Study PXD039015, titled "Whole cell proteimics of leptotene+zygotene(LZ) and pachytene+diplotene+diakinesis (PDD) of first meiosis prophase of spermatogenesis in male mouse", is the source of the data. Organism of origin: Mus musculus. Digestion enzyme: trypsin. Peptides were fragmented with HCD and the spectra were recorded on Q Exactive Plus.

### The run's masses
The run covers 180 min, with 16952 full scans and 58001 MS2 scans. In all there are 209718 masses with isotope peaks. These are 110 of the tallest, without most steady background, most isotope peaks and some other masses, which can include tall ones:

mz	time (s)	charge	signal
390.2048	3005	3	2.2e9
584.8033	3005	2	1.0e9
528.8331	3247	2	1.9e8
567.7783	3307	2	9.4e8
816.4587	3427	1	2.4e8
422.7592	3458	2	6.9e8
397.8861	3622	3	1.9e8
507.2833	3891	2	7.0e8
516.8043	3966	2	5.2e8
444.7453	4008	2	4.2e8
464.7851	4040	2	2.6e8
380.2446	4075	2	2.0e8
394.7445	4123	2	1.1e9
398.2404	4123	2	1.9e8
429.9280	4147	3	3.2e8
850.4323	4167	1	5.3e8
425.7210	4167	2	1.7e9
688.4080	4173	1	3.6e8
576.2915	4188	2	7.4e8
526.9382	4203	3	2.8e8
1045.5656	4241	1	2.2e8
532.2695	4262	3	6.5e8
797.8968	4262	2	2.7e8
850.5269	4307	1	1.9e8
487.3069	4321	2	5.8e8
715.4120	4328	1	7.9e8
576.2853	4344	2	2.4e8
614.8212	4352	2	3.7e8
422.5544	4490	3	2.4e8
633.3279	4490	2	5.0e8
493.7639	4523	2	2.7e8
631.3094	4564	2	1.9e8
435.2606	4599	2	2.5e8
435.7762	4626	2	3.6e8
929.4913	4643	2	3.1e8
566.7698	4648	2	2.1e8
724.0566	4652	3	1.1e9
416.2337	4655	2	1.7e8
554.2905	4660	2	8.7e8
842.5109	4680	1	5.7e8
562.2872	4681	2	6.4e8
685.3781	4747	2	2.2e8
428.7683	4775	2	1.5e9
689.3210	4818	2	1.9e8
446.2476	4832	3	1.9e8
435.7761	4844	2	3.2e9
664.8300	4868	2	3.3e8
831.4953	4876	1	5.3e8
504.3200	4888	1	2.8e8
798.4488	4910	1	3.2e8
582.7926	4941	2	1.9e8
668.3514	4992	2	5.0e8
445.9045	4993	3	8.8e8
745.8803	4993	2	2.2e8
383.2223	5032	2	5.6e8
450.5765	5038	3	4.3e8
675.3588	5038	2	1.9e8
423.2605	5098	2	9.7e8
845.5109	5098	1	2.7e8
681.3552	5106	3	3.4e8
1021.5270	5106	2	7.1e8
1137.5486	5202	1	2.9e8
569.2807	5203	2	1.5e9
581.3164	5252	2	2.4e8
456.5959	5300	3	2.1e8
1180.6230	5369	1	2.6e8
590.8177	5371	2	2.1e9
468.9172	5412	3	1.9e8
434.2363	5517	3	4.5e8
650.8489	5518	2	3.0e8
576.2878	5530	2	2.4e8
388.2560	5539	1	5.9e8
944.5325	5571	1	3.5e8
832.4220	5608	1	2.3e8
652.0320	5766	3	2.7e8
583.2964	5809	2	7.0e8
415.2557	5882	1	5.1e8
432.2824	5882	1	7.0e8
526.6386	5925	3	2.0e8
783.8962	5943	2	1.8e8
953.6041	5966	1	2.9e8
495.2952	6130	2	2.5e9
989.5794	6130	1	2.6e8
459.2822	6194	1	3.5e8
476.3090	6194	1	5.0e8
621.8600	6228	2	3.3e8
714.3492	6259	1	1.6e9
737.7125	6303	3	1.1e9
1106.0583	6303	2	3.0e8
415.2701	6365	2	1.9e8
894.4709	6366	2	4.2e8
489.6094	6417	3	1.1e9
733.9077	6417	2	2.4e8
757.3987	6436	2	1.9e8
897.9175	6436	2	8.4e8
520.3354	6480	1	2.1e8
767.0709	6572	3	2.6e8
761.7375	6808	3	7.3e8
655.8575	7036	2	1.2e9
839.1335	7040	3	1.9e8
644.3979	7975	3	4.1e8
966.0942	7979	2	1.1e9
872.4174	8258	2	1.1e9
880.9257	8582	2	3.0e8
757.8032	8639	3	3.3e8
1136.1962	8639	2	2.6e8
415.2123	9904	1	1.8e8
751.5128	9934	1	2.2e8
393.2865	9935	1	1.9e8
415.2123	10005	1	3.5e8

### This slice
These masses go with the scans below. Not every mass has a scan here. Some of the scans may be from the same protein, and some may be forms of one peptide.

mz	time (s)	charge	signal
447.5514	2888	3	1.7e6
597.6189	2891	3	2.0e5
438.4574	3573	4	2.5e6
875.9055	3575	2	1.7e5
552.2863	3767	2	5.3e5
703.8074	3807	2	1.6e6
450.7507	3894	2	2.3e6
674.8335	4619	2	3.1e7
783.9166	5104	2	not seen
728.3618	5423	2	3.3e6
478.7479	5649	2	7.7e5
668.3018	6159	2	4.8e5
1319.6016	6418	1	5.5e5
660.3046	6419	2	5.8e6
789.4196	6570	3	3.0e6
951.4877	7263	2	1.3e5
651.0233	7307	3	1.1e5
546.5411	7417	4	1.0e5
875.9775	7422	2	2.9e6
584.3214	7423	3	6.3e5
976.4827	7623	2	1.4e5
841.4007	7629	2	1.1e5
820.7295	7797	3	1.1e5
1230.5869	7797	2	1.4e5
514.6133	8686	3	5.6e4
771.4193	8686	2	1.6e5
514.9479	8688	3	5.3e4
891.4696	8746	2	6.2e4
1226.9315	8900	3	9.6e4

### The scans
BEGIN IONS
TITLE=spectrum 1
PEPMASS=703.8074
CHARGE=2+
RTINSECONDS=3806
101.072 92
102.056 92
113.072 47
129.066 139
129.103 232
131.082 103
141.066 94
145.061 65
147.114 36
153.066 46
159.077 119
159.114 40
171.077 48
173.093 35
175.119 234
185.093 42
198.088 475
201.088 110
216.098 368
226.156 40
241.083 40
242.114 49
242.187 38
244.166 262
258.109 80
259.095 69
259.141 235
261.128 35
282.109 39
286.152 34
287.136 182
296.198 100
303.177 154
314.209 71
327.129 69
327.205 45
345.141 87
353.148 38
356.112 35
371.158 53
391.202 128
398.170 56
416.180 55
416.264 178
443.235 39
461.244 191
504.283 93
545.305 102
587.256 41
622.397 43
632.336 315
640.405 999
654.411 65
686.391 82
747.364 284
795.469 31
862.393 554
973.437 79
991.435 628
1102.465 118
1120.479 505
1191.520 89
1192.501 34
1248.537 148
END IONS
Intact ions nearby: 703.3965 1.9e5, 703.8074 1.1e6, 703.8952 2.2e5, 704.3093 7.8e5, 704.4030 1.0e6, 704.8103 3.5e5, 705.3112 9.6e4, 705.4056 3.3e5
Putative peptide: ASGAEEDDSELQR [0.99]
Protein: Nuclear cap-binding protein subunit 3 (Ncbp3, Q8BZR9)
Annotation: 175.119 -> y1; 303.177 -> y2; 416.264 -> y3; 545.305 -> y4; 632.336 -> y5; 747.364 -> y6; 862.393 -> y7; 991.435 -> y8; 1120.479 -> y9; 1191.520 -> y10; 1248.537 -> y11; 159.077 -> b2; 216.098 -> b3; 287.136 -> b4; 416.180 -> b5; 286.152 -> y2-NH3; 1102.465 -> y9-H2O; 587.256 -> y10-H2O^2; 141.066 -> b2-H2O; 198.088 -> b3-H2O; 398.170 -> b5-H2O; 131.082 -> a2; 259.141 -> a4; 129.066 -> internal GA; 145.061 -> internal SG; 173.093 -> internal AE-CO; 201.088 -> internal AE; 241.083 -> internal EE-H2O; 258.109 -> internal GAE; 259.095 -> internal EE; 345.141 -> internal SGAE; 101.072 -> imm(Q); 102.056 -> imm(E)

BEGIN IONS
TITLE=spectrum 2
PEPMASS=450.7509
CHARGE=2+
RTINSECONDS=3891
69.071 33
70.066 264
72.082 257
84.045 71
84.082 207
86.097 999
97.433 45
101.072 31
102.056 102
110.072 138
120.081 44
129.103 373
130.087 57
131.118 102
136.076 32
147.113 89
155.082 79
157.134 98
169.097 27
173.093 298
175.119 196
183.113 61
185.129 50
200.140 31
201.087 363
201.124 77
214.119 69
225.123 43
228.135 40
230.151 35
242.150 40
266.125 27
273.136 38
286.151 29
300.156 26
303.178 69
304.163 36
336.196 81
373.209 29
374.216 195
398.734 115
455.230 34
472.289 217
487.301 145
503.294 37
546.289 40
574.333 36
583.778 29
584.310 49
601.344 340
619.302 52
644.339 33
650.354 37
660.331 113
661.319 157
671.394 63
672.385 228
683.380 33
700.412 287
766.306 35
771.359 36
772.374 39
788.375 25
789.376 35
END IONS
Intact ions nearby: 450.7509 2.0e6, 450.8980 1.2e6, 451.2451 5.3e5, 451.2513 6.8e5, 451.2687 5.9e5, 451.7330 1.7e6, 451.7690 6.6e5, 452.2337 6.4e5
Putative peptide: AEVNLAQR [0.99]
Protein: Nuclear cap-binding protein subunit 3 (Ncbp3, Q8BZR9)
Annotation: 175.119 -> y1; 303.178 -> y2; 374.216 -> y3; 487.301 -> y4; 601.344 -> y5; 700.412 -> y6; 201.087 -> b2; 300.156 -> b3; 286.151 -> y2-NH3; 683.380 -> y6-NH3; 173.093 -> a2; 157.134 -> internal LA-CO; 185.129 -> internal LA; 200.140 -> internal NL-CO; 214.119 -> internal VN; 228.135 -> internal NL; 72.082 -> imm(V); 84.045 -> imm(E-H2O); 86.097 -> imm(L/I); 101.072 -> imm(Q); 102.056 -> imm(E)

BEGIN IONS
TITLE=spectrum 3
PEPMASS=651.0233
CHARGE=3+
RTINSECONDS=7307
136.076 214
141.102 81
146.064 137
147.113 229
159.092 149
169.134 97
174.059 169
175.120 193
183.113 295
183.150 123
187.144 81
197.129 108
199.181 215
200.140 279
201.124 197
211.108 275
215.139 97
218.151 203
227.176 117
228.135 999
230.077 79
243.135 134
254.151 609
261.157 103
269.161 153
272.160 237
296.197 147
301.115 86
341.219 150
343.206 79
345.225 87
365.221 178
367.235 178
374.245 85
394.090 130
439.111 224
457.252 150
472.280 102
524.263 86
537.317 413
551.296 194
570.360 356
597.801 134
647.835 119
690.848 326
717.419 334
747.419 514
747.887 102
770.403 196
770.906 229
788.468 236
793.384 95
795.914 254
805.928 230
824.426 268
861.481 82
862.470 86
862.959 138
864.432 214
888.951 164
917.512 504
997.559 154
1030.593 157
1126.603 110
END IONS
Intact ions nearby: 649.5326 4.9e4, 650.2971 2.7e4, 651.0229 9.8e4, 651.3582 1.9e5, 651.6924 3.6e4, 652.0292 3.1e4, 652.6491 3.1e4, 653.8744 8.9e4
Putative peptide: LNLAGNEIEHIPVWFAK [0.99]
Protein: Centriolin (Cntrl, A2AL36)
Annotation: 147.113 -> y1; 218.151 -> y2; 365.221 -> y3; 183.113 -> y3^2; 551.296 -> y4; 747.419 -> y6; 997.559 -> y8; 1126.603 -> y9; 770.403 -> y13^2; 805.928 -> y14^2; 862.470 -> y15^2; 228.135 -> b2; 341.219 -> b3; 201.124 -> y2-NH3; 211.108 -> b2-NH3; 200.140 -> a2; 301.115 -> internal GNE; 159.092 -> imm(W); 770.906 -> y13^2 M+1
Probable second peptide in the scan: GTLIEAFPVLGGK/2 at m/z 651.38, with 261.157 -> y3; 272.160 -> b3; 570.360 -> y6; 788.468 -> y8; 917.512 -> y9; 1030.593 -> y10

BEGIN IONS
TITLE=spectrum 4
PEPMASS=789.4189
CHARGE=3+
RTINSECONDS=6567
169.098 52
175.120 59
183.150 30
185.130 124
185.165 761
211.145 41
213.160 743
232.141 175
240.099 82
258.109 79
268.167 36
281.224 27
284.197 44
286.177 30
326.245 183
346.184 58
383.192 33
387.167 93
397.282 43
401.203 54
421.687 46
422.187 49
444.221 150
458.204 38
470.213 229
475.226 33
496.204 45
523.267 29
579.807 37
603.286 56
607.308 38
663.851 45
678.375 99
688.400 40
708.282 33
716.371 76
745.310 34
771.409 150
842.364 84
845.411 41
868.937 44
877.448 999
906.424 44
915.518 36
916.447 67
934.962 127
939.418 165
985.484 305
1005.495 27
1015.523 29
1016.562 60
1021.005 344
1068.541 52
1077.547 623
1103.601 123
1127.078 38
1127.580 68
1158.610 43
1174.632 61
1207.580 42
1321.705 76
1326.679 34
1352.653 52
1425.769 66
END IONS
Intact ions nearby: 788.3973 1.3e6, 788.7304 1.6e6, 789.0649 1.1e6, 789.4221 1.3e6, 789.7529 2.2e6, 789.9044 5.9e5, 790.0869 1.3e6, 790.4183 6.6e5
Putative peptide: IVLATDPDADRLAVAELQENGR [0.99]
Protein: Glucose 1,6-bisphosphate synthase (Pgm2l1, Q8CAA7)
Annotation: 175.120 -> y1; 232.141 -> y2; 346.184 -> y3; 475.226 -> y4; 603.286 -> y5; 716.371 -> y6; 845.411 -> y7; 916.447 -> y8; 1015.523 -> y9; 678.375 -> y12^2; 771.409 -> y14^2; 877.448 -> y16^2; 934.962 -> y17^2; 985.484 -> y18^2; 1021.005 -> y19^2; 1077.547 -> y20^2; 1127.078 -> y21^2; 213.160 -> b2; 326.245 -> b3; 397.282 -> b4; 458.204 -> y4-NH3; 1068.541 -> y10-H2O; 868.937 -> y16-NH3^2; 185.165 -> a2; 185.130 -> internal LA; 240.099 -> internal QE-H2O; 258.109 -> internal QE; 268.167 -> internal LAT-H2O; 284.197 -> internal VLA; 286.177 -> internal LAT; 401.203 -> internal LATD; 1127.580 -> y21^2 M+1

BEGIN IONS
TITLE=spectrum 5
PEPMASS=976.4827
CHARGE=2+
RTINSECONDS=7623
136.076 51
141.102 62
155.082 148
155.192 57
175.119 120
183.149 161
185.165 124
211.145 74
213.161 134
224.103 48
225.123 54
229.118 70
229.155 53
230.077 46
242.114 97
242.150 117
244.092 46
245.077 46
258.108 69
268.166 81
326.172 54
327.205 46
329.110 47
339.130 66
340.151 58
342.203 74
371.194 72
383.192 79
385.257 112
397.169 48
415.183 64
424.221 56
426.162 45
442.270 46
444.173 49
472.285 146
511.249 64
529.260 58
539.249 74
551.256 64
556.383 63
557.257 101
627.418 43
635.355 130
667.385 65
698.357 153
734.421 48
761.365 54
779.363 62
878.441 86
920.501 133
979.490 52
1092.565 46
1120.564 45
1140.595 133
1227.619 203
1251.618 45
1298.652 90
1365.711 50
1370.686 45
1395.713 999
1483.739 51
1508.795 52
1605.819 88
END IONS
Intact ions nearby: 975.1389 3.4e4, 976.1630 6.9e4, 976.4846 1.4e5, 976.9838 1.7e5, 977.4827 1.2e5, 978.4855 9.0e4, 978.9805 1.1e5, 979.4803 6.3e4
Putative peptide: DSSGPLPASGYWVYSPIR [0.99]
Protein: Centriolin (Cntrl, A2AL36)
Annotation: 175.119 -> y1; 385.257 -> y3; 472.285 -> y4; 635.355 -> y5; 734.421 -> y6; 920.501 -> y7; 1140.595 -> y9; 1227.619 -> y10; 1298.652 -> y11; 1395.713 -> y12; 698.357 -> y12^2; 1508.795 -> y13; 444.173 -> b5; 557.257 -> b6; 329.110 -> b4-H2O; 426.162 -> b5-H2O; 539.249 -> b6-H2O; 529.260 -> a6; 155.082 -> internal GP; 183.149 -> internal PL-CO; 211.145 -> internal PL; 224.103 -> internal SGP-H2O; 242.114 -> internal SGP; 268.166 -> internal GPL; 136.076 -> imm(Y)
Probable second peptide in the scan: LQEVLDYLTNSASLQMK/2 at m/z 977.01, with 242.150 -> b2; 371.194 -> b3; 878.441 -> y8; 979.490 -> y9; 1483.739 -> y13

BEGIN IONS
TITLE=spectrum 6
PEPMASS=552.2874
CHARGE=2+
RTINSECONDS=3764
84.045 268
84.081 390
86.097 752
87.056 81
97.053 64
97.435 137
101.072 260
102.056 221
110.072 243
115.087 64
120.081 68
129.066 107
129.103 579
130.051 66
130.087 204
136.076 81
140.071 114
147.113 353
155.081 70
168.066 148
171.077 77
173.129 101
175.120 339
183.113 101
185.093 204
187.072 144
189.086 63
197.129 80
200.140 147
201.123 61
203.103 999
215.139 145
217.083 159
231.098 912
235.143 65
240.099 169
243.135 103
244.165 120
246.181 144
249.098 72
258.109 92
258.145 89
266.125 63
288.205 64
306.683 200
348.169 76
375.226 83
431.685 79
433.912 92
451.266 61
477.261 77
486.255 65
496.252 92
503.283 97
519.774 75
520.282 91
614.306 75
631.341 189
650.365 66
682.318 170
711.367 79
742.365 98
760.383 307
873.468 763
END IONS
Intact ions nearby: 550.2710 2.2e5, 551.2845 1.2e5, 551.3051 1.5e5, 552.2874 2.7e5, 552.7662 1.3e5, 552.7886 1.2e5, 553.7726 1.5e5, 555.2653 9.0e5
Putative peptide: TELEQQEVK [0.99]
Protein: Mediator of RNA polymerase II transcription subunit 26 (Med26, Q7TN02)
Annotation: 147.113 -> y1; 246.181 -> y2; 375.226 -> y3; 503.283 -> y4; 631.341 -> y5; 760.383 -> y6; 873.468 -> y7; 231.098 -> b2; 129.103 -> y1-H2O; 130.087 -> y1-NH3; 486.255 -> y4-NH3; 203.103 -> a2; 215.139 -> internal EL-CO; 240.099 -> internal EQ-H2O; 243.135 -> internal EL; 258.109 -> internal EQ; 84.045 -> imm(E-H2O); 84.081 -> imm(K-NH3); 86.097 -> imm(L/I); 101.072 -> imm(Q); 102.056 -> imm(E)

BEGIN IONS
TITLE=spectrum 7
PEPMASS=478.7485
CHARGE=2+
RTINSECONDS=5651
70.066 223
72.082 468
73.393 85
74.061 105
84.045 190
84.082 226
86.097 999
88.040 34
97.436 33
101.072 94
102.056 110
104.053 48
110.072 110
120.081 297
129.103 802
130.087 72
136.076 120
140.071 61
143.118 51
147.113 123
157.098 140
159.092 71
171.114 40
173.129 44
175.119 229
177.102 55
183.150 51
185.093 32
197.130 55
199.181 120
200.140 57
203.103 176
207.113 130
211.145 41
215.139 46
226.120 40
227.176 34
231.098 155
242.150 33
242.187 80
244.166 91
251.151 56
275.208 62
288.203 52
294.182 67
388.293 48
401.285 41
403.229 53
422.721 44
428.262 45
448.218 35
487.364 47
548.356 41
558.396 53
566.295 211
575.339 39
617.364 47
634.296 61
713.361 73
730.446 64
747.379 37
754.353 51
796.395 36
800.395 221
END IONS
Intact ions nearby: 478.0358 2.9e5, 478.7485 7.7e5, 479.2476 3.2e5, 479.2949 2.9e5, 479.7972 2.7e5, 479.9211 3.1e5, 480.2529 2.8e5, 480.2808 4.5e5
Putative peptide: GVSFYLDR [0.99]
Protein: SUN domain-containing protein 1 (Sun1, Q9D666)
Annotation: 175.119 -> y1; 403.229 -> y3; 566.295 -> y4; 713.361 -> y5; 800.395 -> y6; 157.098 -> b2; 226.120 -> b3-H2O; 129.103 -> a2; 72.082 -> imm(V); 86.097 -> imm(L/I); 88.040 -> imm(D); 120.081 -> imm(F); 136.076 -> imm(Y)

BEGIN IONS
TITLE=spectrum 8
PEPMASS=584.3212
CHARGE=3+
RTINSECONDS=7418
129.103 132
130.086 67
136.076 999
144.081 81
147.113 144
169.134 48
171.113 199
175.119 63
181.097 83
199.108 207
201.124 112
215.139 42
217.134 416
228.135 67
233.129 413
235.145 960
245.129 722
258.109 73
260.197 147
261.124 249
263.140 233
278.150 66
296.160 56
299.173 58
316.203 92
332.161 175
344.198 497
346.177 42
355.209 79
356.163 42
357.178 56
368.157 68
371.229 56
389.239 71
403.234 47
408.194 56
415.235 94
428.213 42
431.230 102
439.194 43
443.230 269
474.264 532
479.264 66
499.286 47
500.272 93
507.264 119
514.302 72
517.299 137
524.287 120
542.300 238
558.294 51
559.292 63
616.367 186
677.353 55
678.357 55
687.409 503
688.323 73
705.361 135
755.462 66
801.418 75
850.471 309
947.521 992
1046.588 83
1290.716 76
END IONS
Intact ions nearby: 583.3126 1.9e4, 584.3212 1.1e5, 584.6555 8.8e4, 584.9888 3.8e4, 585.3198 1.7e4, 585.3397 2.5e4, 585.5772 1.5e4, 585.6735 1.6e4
Putative peptide: YVPTPFVPYAVQELK [0.99]
Protein: Glucose 1,6-bisphosphate synthase (Pgm2l1, Q8CAA7)
Annotation: 147.113 -> y1; 260.197 -> y2; 389.239 -> y3; 517.299 -> y4; 616.367 -> y5; 687.409 -> y6; 850.471 -> y7; 947.521 -> y8; 474.264 -> y8^2; 1046.588 -> y9; 1290.716 -> y11; 263.140 -> b2; 558.294 -> b5; 705.361 -> b6; 129.103 -> y1-H2O; 130.086 -> y1-NH3; 371.229 -> y3-H2O; 499.286 -> y4-H2O; 500.272 -> y4-NH3; 245.129 -> b2-H2O; 443.230 -> b4-H2O; 235.145 -> a2; 171.113 -> internal AV; 181.097 -> internal PT-H2O; 199.108 -> internal PT; 228.135 -> internal VQ; 233.129 -> internal PY-CO; 258.109 -> internal QE; 261.124 -> internal PY; 278.150 -> internal PTP-H2O; 296.160 -> internal PTP; 299.173 -> internal AVQ; 332.161 -> internal PYA; 344.198 -> internal PFV; 346.177 -> internal TPF; 357.178 -> internal VQE; 428.213 -> internal AVQE; 431.230 -> internal VPYA; 507.264 -> internal FVPY; 542.300 -> internal PTPFV; 559.292 -> internal PYAVQ; 136.076 -> imm(Y)

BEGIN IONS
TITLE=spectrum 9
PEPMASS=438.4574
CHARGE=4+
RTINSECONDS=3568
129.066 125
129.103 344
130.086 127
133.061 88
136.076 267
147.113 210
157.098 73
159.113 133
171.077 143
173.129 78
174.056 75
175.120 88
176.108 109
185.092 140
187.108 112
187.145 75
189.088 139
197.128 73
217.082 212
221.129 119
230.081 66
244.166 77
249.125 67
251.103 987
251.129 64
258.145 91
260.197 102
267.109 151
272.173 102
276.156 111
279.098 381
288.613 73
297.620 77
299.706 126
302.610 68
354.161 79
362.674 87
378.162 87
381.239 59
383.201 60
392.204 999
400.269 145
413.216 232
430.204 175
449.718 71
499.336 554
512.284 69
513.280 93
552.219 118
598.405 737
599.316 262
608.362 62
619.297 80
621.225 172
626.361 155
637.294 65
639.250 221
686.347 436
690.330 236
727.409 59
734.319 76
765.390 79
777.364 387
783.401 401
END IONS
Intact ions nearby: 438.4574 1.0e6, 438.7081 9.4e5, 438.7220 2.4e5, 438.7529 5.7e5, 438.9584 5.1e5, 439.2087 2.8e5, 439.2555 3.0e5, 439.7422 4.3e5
Putative peptide: DQHNGSLTDPSSVHEK [0.99]
Protein: Vacuole membrane protein 1 (Vmp1, Q99KU0)
Annotation: 147.113 -> y1; 276.156 -> y2; 413.216 -> y3; 512.284 -> y4; 599.316 -> y5; 686.347 -> y6; 783.401 -> y7; 392.204 -> y7^2; 449.718 -> y8^2; 552.219 -> b5; 639.250 -> b6; 129.103 -> y1-H2O; 130.086 -> y1-NH3; 258.145 -> y2-H2O; 765.390 -> y7-H2O; 383.201 -> y7-H2O^2; 734.319 -> b7-H2O; 637.294 -> internal PSSVHE

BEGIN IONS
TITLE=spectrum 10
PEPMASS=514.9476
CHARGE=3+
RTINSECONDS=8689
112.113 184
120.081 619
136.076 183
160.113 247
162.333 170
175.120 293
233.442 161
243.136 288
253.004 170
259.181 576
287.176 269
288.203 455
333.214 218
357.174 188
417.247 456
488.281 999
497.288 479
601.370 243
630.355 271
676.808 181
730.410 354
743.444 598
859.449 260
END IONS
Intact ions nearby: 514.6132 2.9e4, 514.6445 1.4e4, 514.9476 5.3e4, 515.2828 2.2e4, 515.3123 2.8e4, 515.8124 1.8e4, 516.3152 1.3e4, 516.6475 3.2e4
Putative peptide: GGIENVLEEIAELR isolated at M+1 [0.99]
Protein: Centriolin (Cntrl, A2AL36)
Annotation: 175.120 -> y1; 288.203 -> y2; 417.247 -> y3; 488.281 -> y4; 601.370 -> y5; 730.410 -> y6; 859.449 -> y7; 357.174 -> b4; 243.136 -> internal IE

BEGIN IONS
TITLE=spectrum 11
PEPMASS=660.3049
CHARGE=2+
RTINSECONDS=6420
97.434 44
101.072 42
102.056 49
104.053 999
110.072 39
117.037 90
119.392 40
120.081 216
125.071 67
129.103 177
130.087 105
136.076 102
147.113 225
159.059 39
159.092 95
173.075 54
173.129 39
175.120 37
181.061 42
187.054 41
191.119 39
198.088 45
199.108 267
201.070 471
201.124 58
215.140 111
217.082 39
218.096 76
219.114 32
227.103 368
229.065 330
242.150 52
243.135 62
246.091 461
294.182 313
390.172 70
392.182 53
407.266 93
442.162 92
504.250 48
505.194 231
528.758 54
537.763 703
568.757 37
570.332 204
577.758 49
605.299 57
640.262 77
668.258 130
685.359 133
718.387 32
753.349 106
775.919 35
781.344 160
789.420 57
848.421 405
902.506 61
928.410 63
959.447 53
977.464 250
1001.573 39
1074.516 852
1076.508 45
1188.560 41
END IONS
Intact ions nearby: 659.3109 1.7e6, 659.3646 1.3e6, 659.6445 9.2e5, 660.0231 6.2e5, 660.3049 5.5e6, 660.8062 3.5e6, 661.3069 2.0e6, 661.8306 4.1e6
Putative peptide: MNPEYDYLFK [0.99]
Protein: Ras-related protein Rab-1A (Rab1a, P62821) (or a close relative)
Annotation: 147.113 -> y1; 294.182 -> y2; 407.266 -> y3; 570.332 -> y4; 685.359 -> y5; 848.421 -> y6; 977.464 -> y7; 1074.516 -> y8; 537.763 -> y8^2; 1188.560 -> y9; 246.091 -> b2; 129.103 -> y1-H2O; 130.087 -> y1-NH3; 959.447 -> y7-H2O; 528.758 -> y8-H2O^2; 229.065 -> b2-NH3; 218.096 -> a2; 199.108 -> internal PE-CO; 227.103 -> internal PE; 392.182 -> internal DYL; 442.162 -> internal YDY; 505.194 -> internal PEYD; 668.258 -> internal PEYDY; 781.344 -> internal PEYDYL; 102.056 -> imm(E); 104.053 -> imm(M); 120.081 -> imm(F); 136.076 -> imm(Y)

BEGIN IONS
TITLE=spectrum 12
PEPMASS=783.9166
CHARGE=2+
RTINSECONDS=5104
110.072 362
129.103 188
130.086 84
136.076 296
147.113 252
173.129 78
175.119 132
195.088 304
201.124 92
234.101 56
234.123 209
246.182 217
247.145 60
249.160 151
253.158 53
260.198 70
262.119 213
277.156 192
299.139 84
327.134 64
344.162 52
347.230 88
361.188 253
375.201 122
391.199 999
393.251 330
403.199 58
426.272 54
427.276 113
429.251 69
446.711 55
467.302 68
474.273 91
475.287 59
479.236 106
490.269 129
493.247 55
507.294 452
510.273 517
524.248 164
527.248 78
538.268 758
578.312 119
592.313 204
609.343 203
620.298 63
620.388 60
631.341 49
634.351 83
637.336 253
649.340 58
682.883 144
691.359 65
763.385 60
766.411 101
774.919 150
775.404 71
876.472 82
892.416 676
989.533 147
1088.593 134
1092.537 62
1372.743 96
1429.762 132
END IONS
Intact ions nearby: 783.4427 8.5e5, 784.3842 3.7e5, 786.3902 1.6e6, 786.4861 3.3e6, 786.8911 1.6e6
Putative peptide: HGGGGIVANLSEQSLK [0.99]
Protein: Protein phosphatase 1 regulatory subunit 7 (Ppp1r7, Q3UM45)
Annotation: 147.113 -> y1; 260.198 -> y2; 347.230 -> y3; 475.287 -> y4; 691.359 -> y6; 989.533 -> y9; 1088.593 -> y10; 1372.743 -> y14; 1429.762 -> y15; 195.088 -> b2; 479.236 -> b6; 578.312 -> b7; 649.340 -> b8; 763.385 -> b9; 876.472 -> b10; 1092.537 -> b12; 129.103 -> y1-H2O; 130.086 -> y1-NH3; 234.101 -> b3-H2O; 631.341 -> b8-H2O; 538.268 -> b12-NH3^2; 774.919 -> precursor-H2O^2; 775.404 -> precursor-NH3^2; 110.072 -> imm(H)

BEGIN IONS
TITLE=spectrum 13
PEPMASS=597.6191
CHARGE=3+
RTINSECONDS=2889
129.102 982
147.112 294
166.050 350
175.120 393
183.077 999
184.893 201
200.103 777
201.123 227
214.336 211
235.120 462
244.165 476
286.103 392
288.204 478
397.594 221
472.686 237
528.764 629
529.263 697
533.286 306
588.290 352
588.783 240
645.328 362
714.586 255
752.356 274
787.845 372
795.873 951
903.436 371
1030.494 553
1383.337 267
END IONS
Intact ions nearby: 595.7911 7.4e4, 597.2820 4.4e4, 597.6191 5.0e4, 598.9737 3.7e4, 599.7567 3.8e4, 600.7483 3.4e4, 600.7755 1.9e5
Putative peptide: AQSSEEKQQENNELR isolated at M+1 [0.90]
Protein: Centriolin (Cntrl, A2AL36)
Annotation: 175.120 -> y1; 288.204 -> y2; 645.328 -> y5; 1030.494 -> y8; 752.356 -> y12^2; 795.873 -> y13^2; 200.103 -> b2; 183.077 -> b2-NH3

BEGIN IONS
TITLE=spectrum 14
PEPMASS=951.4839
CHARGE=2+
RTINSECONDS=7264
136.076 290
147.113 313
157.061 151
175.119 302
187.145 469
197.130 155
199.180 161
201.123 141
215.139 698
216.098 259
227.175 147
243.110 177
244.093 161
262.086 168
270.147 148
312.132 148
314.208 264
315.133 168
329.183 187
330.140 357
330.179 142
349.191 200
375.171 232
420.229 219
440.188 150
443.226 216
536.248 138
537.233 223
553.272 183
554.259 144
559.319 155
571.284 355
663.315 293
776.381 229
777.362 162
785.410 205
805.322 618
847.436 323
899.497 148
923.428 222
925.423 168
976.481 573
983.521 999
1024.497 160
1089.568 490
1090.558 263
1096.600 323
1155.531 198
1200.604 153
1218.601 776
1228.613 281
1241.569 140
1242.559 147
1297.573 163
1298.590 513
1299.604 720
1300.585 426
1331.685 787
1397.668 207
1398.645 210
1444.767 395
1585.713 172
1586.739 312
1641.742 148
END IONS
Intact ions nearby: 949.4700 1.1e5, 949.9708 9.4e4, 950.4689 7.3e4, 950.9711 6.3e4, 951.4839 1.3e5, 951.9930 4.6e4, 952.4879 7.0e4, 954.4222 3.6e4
Putative peptide: GANSQLLEIEALNEAMAK [0.90]
Protein: Centriolin (Cntrl, A2AL36)
Annotation: 147.113 -> y1; 349.191 -> y3; 420.229 -> y4; 663.315 -> y6; 847.436 -> y8; 976.481 -> y9; 1089.568 -> y10; 1218.601 -> y11; 1331.685 -> y12; 1444.767 -> y13; 243.110 -> b3; 330.140 -> b4; 571.284 -> b6; 201.123 -> y2-NH3; 1200.604 -> y11-H2O; 312.132 -> b4-H2O; 440.188 -> b5-H2O; 553.272 -> b6-H2O; 554.259 -> b6-NH3; 315.133 -> internal NEA; 329.183 -> internal SQL; 443.226 -> internal NSQL

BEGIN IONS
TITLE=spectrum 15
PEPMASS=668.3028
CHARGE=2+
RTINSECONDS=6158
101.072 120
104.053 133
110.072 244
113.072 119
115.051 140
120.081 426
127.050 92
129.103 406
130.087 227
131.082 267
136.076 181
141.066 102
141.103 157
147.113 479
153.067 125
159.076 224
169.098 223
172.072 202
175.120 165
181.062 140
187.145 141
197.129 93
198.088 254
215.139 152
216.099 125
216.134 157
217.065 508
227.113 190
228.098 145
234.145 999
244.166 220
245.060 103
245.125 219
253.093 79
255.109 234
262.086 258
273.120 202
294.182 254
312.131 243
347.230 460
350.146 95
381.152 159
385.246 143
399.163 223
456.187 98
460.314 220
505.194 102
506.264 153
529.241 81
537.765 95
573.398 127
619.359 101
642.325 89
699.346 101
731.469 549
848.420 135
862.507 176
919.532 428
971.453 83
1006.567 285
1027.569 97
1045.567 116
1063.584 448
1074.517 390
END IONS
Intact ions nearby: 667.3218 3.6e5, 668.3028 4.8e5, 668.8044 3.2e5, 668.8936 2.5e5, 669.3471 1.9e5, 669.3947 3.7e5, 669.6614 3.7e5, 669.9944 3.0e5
Compared with scan 11, this peptide measures about 16.00 Da heavier. The peaks in common include that scan's y1, y2, y6, y8 and y8^2. Shifted by that mass: scan 11's b2 to 262.086.
Putative peptide: M[Oxidation]NPEYDYLFK [0.90]
Protein: Ras-related protein Rab-1A (Rab1a, P62821) (or a close relative)
Annotation: 147.113 -> y1; 294.182 -> y2; 848.420 -> y6; 1074.517 -> y8; 537.765 -> y8^2; 262.086 -> b2; 129.103 -> y1-H2O; 130.087 -> y1-NH3; 198.088 -> b2-CH4SO; 245.060 -> b2-NH3; 505.194 -> internal PEYD; 104.053 -> imm(M); 120.081 -> imm(F); 136.076 -> imm(Y)

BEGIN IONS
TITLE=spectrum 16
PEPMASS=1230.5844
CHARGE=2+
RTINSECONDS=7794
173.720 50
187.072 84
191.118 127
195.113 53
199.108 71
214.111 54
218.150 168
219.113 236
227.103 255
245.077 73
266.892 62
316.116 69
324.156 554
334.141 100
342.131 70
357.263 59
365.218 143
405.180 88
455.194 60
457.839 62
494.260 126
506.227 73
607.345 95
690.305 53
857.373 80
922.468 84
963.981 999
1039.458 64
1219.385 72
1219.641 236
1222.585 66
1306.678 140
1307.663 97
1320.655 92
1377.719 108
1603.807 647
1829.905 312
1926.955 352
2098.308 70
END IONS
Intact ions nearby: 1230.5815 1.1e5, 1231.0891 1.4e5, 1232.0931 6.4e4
Putative peptide: AFADEPPEPEASPSLWEIEFAK [0.99]
Protein: Small ribosomal subunit protein mS31 (Mrps31, Q61733)
Annotation: 218.150 -> y2; 365.218 -> y3; 494.260 -> y4; 607.345 -> y5; 922.468 -> y7; 1219.641 -> y10; 1306.678 -> y11; 1377.719 -> y12; 1603.807 -> y14; 1829.905 -> y16; 1926.955 -> y17; 963.981 -> y17^2; 219.113 -> b2; 405.180 -> b4; 857.373 -> b8; 191.118 -> a2; 187.072 -> internal AD; 195.113 -> internal PP; 199.108 -> internal EP-CO; 227.103 -> internal EP; 245.077 -> internal DE; 316.116 -> internal ADE; 324.156 -> internal EPP; 334.141 -> internal FAD; 342.131 -> internal DEP

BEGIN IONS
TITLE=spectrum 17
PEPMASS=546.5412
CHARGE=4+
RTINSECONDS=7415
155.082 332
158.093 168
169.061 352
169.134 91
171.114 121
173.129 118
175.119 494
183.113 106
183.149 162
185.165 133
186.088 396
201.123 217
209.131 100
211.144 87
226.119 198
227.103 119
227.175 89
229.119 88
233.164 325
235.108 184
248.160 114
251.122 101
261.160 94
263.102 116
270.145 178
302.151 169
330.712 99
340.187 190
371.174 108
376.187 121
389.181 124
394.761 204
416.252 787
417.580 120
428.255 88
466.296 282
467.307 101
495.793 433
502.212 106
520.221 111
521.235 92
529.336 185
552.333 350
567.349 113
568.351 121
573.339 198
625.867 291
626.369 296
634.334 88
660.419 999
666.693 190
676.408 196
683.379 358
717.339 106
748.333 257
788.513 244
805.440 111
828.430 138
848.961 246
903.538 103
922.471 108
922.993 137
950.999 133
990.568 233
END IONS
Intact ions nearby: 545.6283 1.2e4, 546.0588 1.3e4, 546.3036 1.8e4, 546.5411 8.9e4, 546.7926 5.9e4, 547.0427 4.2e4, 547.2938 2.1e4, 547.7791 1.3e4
Putative peptide: ANPGFSMLDFLSDKPFIKR [0.99]
Protein: Adipocyte plasma membrane-associated protein (Apmap, Q9D7N9)
Annotation: 175.119 -> y1; 660.419 -> y5; 330.712 -> y5^2; 788.513 -> y6; 394.761 -> y6^2; 903.538 -> y7; 990.568 -> y8; 495.793 -> y8^2; 552.333 -> y9^2; 625.867 -> y10^2; 417.580 -> y10^3; 683.379 -> y11^2; 805.440 -> y13^2; 848.961 -> y14^2; 950.999 -> y16^2; 634.334 -> y16^3; 666.693 -> y17^3; 186.088 -> b2; 169.061 -> b2-NH3; 158.093 -> a2; 155.082 -> internal PG; 173.129 -> internal LS-CO; 183.113 -> internal LS-H2O; 201.123 -> internal LS; 229.119 -> internal LD; 233.164 -> internal FL-CO; 235.108 -> internal FS; 261.160 -> internal FL; 263.102 -> internal DF; 302.151 -> internal PGF; 376.187 -> internal LDF; 389.181 -> internal PGFS; 520.221 -> internal PGFSM; 626.369 -> y10^2 M+1

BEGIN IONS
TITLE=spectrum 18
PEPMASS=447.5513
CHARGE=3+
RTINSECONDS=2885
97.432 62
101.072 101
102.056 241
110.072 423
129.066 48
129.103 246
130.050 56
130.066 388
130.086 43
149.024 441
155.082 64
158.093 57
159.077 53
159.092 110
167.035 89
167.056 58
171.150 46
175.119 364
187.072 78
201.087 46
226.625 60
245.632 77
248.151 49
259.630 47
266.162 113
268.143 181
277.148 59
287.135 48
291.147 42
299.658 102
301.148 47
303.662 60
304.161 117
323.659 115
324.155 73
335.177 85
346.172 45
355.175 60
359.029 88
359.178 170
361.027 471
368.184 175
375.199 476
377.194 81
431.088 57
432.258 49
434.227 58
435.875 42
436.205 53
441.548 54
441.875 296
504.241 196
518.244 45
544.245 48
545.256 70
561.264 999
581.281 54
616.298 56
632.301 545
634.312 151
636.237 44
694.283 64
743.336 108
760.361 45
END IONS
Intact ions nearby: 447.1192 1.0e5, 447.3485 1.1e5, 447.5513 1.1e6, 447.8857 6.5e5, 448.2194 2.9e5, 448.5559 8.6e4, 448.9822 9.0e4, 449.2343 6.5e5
Putative peptide: HKWEQAGEAER [0.99]
Protein: H-2 class I histocompatibility antigen, K-B alpha chain (H2-K1, P01901)
Annotation: 175.119 -> y1; 304.161 -> y2; 375.199 -> y3; 504.241 -> y4; 561.264 -> y5; 632.301 -> y6; 760.361 -> y7; 266.162 -> b2; 226.625 -> b3^2; 581.281 -> b4; 291.147 -> b4^2; 355.175 -> b5^2; 158.093 -> y1-NH3; 287.135 -> y2-NH3; 743.336 -> y7-NH3; 248.151 -> b2-H2O; 434.227 -> b3-H2O; 346.172 -> b5-H2O^2; 441.548 -> precursor-H2O^3; 441.875 -> precursor-NH3^3; 129.066 -> internal AG; 159.077 -> internal GE-CO; 187.072 -> internal GE; 201.087 -> internal EA; 101.072 -> imm(Q); 102.056 -> imm(E); 110.072 -> imm(H); 159.092 -> imm(W)

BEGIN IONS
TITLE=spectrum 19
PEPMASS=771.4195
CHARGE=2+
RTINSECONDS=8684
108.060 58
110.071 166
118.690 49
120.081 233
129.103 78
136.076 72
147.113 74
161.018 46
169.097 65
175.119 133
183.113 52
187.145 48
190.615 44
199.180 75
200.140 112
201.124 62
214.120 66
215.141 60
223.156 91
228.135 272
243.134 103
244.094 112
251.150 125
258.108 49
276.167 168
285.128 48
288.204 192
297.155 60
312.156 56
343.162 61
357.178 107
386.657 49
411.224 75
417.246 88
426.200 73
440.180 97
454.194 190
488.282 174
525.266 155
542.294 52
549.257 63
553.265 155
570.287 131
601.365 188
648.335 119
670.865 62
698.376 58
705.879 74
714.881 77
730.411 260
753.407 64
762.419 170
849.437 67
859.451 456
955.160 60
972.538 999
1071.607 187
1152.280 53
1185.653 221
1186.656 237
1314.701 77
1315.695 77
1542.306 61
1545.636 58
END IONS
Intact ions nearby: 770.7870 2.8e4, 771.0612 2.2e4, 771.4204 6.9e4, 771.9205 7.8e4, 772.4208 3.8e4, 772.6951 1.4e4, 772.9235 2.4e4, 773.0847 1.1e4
Putative peptide: GGIENVLEEIAELR [0.90]
Protein: Centriolin (Cntrl, A2AL36)
Annotation: 175.119 -> y1; 288.204 -> y2; 417.246 -> y3; 488.282 -> y4; 601.365 -> y5; 730.411 -> y6; 859.451 -> y7; 972.538 -> y8; 1071.607 -> y9; 1185.653 -> y10; 1314.701 -> y11; 228.135 -> b3; 357.178 -> b4; 570.287 -> b6; 705.879 -> y12-NH3^2; 454.194 -> b5-NH3; 553.265 -> b6-NH3; 200.140 -> a3; 542.294 -> a6; 214.120 -> internal NV; 215.141 -> internal IE-CO; 243.134 -> internal IE; 244.094 -> internal EN; 343.162 -> internal ENV; 1186.656 -> y10 M+1; 1315.695 -> y11 M+1

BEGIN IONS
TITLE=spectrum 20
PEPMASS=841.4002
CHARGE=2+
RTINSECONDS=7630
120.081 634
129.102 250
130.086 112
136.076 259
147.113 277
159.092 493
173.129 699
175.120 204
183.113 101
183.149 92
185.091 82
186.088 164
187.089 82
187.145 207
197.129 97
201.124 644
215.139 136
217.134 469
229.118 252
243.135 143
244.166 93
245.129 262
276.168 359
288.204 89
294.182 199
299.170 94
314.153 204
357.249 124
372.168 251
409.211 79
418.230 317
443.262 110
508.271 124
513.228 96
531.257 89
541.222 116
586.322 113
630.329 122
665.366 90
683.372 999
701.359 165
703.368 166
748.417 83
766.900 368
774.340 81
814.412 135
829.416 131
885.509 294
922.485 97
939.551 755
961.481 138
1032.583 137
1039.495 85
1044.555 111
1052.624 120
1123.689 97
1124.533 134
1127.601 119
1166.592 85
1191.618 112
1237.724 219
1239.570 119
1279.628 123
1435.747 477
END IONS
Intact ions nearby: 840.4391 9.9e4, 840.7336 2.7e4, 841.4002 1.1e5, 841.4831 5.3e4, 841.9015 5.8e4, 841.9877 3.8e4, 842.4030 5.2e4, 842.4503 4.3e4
Putative peptide: QGWWYFMPPAPSSK [0.99]
Protein: Centriolin (Cntrl, A2AL36)
Annotation: 147.113 -> y1; 418.230 -> y4; 586.322 -> y6; 683.372 -> y7; 814.412 -> y8; 961.481 -> y9; 1124.533 -> y10; 186.088 -> b2; 372.168 -> b3; 129.102 -> y1-H2O; 130.086 -> y1-NH3; 665.366 -> y7-H2O; 541.222 -> b4-NH3; 120.081 -> imm(F); 136.076 -> imm(Y); 159.092 -> imm(W)

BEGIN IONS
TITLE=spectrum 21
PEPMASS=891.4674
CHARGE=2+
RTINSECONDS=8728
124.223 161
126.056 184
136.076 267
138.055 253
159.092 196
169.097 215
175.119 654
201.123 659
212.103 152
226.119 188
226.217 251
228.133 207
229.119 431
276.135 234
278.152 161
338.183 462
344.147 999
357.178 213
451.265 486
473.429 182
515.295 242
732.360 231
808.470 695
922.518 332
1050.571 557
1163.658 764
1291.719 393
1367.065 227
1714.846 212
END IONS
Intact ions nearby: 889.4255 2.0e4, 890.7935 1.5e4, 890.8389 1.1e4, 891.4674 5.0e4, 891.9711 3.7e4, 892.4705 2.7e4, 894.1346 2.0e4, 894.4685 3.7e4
Putative peptide: DLDFQLQNPFLLYR [0.99]
Protein: mRNA-decapping enzyme 1B (Dcp1b, Q3U564)
Annotation: 175.119 -> y1; 338.183 -> y2; 451.265 -> y3; 808.470 -> y6; 922.518 -> y7; 1050.571 -> y8; 1163.658 -> y9; 1291.719 -> y10; 229.119 -> b2; 344.147 -> b3; 732.360 -> b6; 201.123 -> a2; 212.103 -> internal NP; 276.135 -> internal FQ; 136.076 -> imm(Y)

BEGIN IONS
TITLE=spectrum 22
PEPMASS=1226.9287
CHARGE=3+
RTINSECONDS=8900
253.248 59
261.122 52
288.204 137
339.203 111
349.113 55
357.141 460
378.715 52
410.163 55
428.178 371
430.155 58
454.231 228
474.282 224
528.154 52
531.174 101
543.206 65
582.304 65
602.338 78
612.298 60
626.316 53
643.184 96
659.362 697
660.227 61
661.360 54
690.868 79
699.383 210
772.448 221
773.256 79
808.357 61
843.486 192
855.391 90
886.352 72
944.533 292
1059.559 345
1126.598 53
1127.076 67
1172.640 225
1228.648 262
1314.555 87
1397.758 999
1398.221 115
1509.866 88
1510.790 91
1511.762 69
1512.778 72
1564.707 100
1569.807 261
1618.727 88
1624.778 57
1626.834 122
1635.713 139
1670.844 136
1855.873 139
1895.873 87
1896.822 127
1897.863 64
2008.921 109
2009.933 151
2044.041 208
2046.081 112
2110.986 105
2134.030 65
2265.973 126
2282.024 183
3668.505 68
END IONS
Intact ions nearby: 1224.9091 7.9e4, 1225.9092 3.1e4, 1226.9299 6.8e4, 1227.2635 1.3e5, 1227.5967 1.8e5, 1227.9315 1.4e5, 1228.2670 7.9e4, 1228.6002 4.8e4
Putative peptide: [Acetyl]-AENADDDLNSNLLHAPYLTGDPQLDTAIGQWLR [0.99]
Protein: Glucose 1,6-bisphosphate synthase (Pgm2l1, Q8CAA7)
Annotation: 288.204 -> y2; 474.282 -> y3; 602.338 -> y4; 659.362 -> y5; 772.448 -> y6; 843.486 -> y7; 944.533 -> y8; 1059.559 -> y9; 1172.640 -> y10; 1397.758 -> y12; 699.383 -> y12^2; 1512.778 -> y13; 1569.807 -> y14; 1670.844 -> y15; 2044.041 -> y18; 357.141 -> b3; 428.178 -> b4; 543.206 -> b5; 773.256 -> b7; 886.352 -> b8; 1314.555 -> b12; 1564.707 -> b14; 1635.713 -> b15; 2008.921 -> b18; 2282.024 -> b21; 690.868 -> y12-NH3^2; 410.163 -> b4-H2O; 261.122 -> internal PY; 339.203 -> internal PQL; 430.155 -> internal ENAD; 454.231 -> internal DPQL; 626.316 -> internal PQLDTA; 2009.933 -> b18 M+1

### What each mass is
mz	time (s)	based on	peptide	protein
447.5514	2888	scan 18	HKWEQAGEAER	H2-K1
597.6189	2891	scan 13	AQSSEEKQQENNELR isolated at M+1	Cntrl
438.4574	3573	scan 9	DQHNGSLTDPSSVHEK	Vmp1
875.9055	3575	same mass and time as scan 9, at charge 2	DQHNGSLTDPSSVHEK	Vmp1
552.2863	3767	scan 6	TELEQQEVK	Med26
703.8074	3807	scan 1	ASGAEEDDSELQR	Ncbp3
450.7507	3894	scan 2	AEVNLAQR	Ncbp3
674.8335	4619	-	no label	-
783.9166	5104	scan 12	HGGGGIVANLSEQSLK	Ppp1r7
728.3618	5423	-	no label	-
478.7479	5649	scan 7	GVSFYLDR	Sun1
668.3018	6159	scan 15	M[Oxidation]NPEYDYLFK	Rab1a (or a close relative)
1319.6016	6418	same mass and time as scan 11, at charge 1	MNPEYDYLFK	Rab1a (or a close relative)
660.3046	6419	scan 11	MNPEYDYLFK	Rab1a (or a close relative)
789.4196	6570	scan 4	IVLATDPDADRLAVAELQENGR	Pgm2l1
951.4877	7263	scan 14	GANSQLLEIEALNEAMAK	Cntrl
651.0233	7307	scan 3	LNLAGNEIEHIPVWFAK	Cntrl
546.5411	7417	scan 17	ANPGFSMLDFLSDKPFIKR	Apmap
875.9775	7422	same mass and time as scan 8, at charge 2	YVPTPFVPYAVQELK	Pgm2l1
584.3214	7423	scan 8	YVPTPFVPYAVQELK	Pgm2l1
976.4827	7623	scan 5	DSSGPLPASGYWVYSPIR	Cntrl
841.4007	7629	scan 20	QGWWYFMPPAPSSK	Cntrl
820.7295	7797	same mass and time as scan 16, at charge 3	AFADEPPEPEASPSLWEIEFAK	Mrps31
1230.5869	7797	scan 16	AFADEPPEPEASPSLWEIEFAK	Mrps31
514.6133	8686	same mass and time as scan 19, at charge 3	GGIENVLEEIAELR	Cntrl
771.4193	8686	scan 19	GGIENVLEEIAELR	Cntrl
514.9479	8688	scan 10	GGIENVLEEIAELR isolated at M+1	Cntrl
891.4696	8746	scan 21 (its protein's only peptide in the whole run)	DLDFQLQNPFLLYR	Dcp1b (rests on one peptide)
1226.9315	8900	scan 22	[Acetyl]-AENADDDLNSNLLHAPYLTGDPQLDTAIGQWLR	Pgm2l1

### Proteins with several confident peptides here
- Scans 1 and 2: 2 peptides of Nuclear cap-binding protein subunit 3 (Ncbp3, Q8BZR9). These scans cover residues 100-107 and 562-574 of its 615 residues.
- Scans 3, 5, 10, 13, 14, 19 and 20: 6 peptides of Centriolin (Cntrl, A2AL36). These scans cover residues 174-190, 759-773, 1071-1088, 1109-1122, 1142-1155 and 1191-1208 of its 2334 residues.
- Scans 4, 8 and 22: 3 peptides of Glucose 1,6-bisphosphate synthase (Pgm2l1, Q8CAA7). These scans cover residues 2-34, 151-165 and 327-348 of its 621 residues.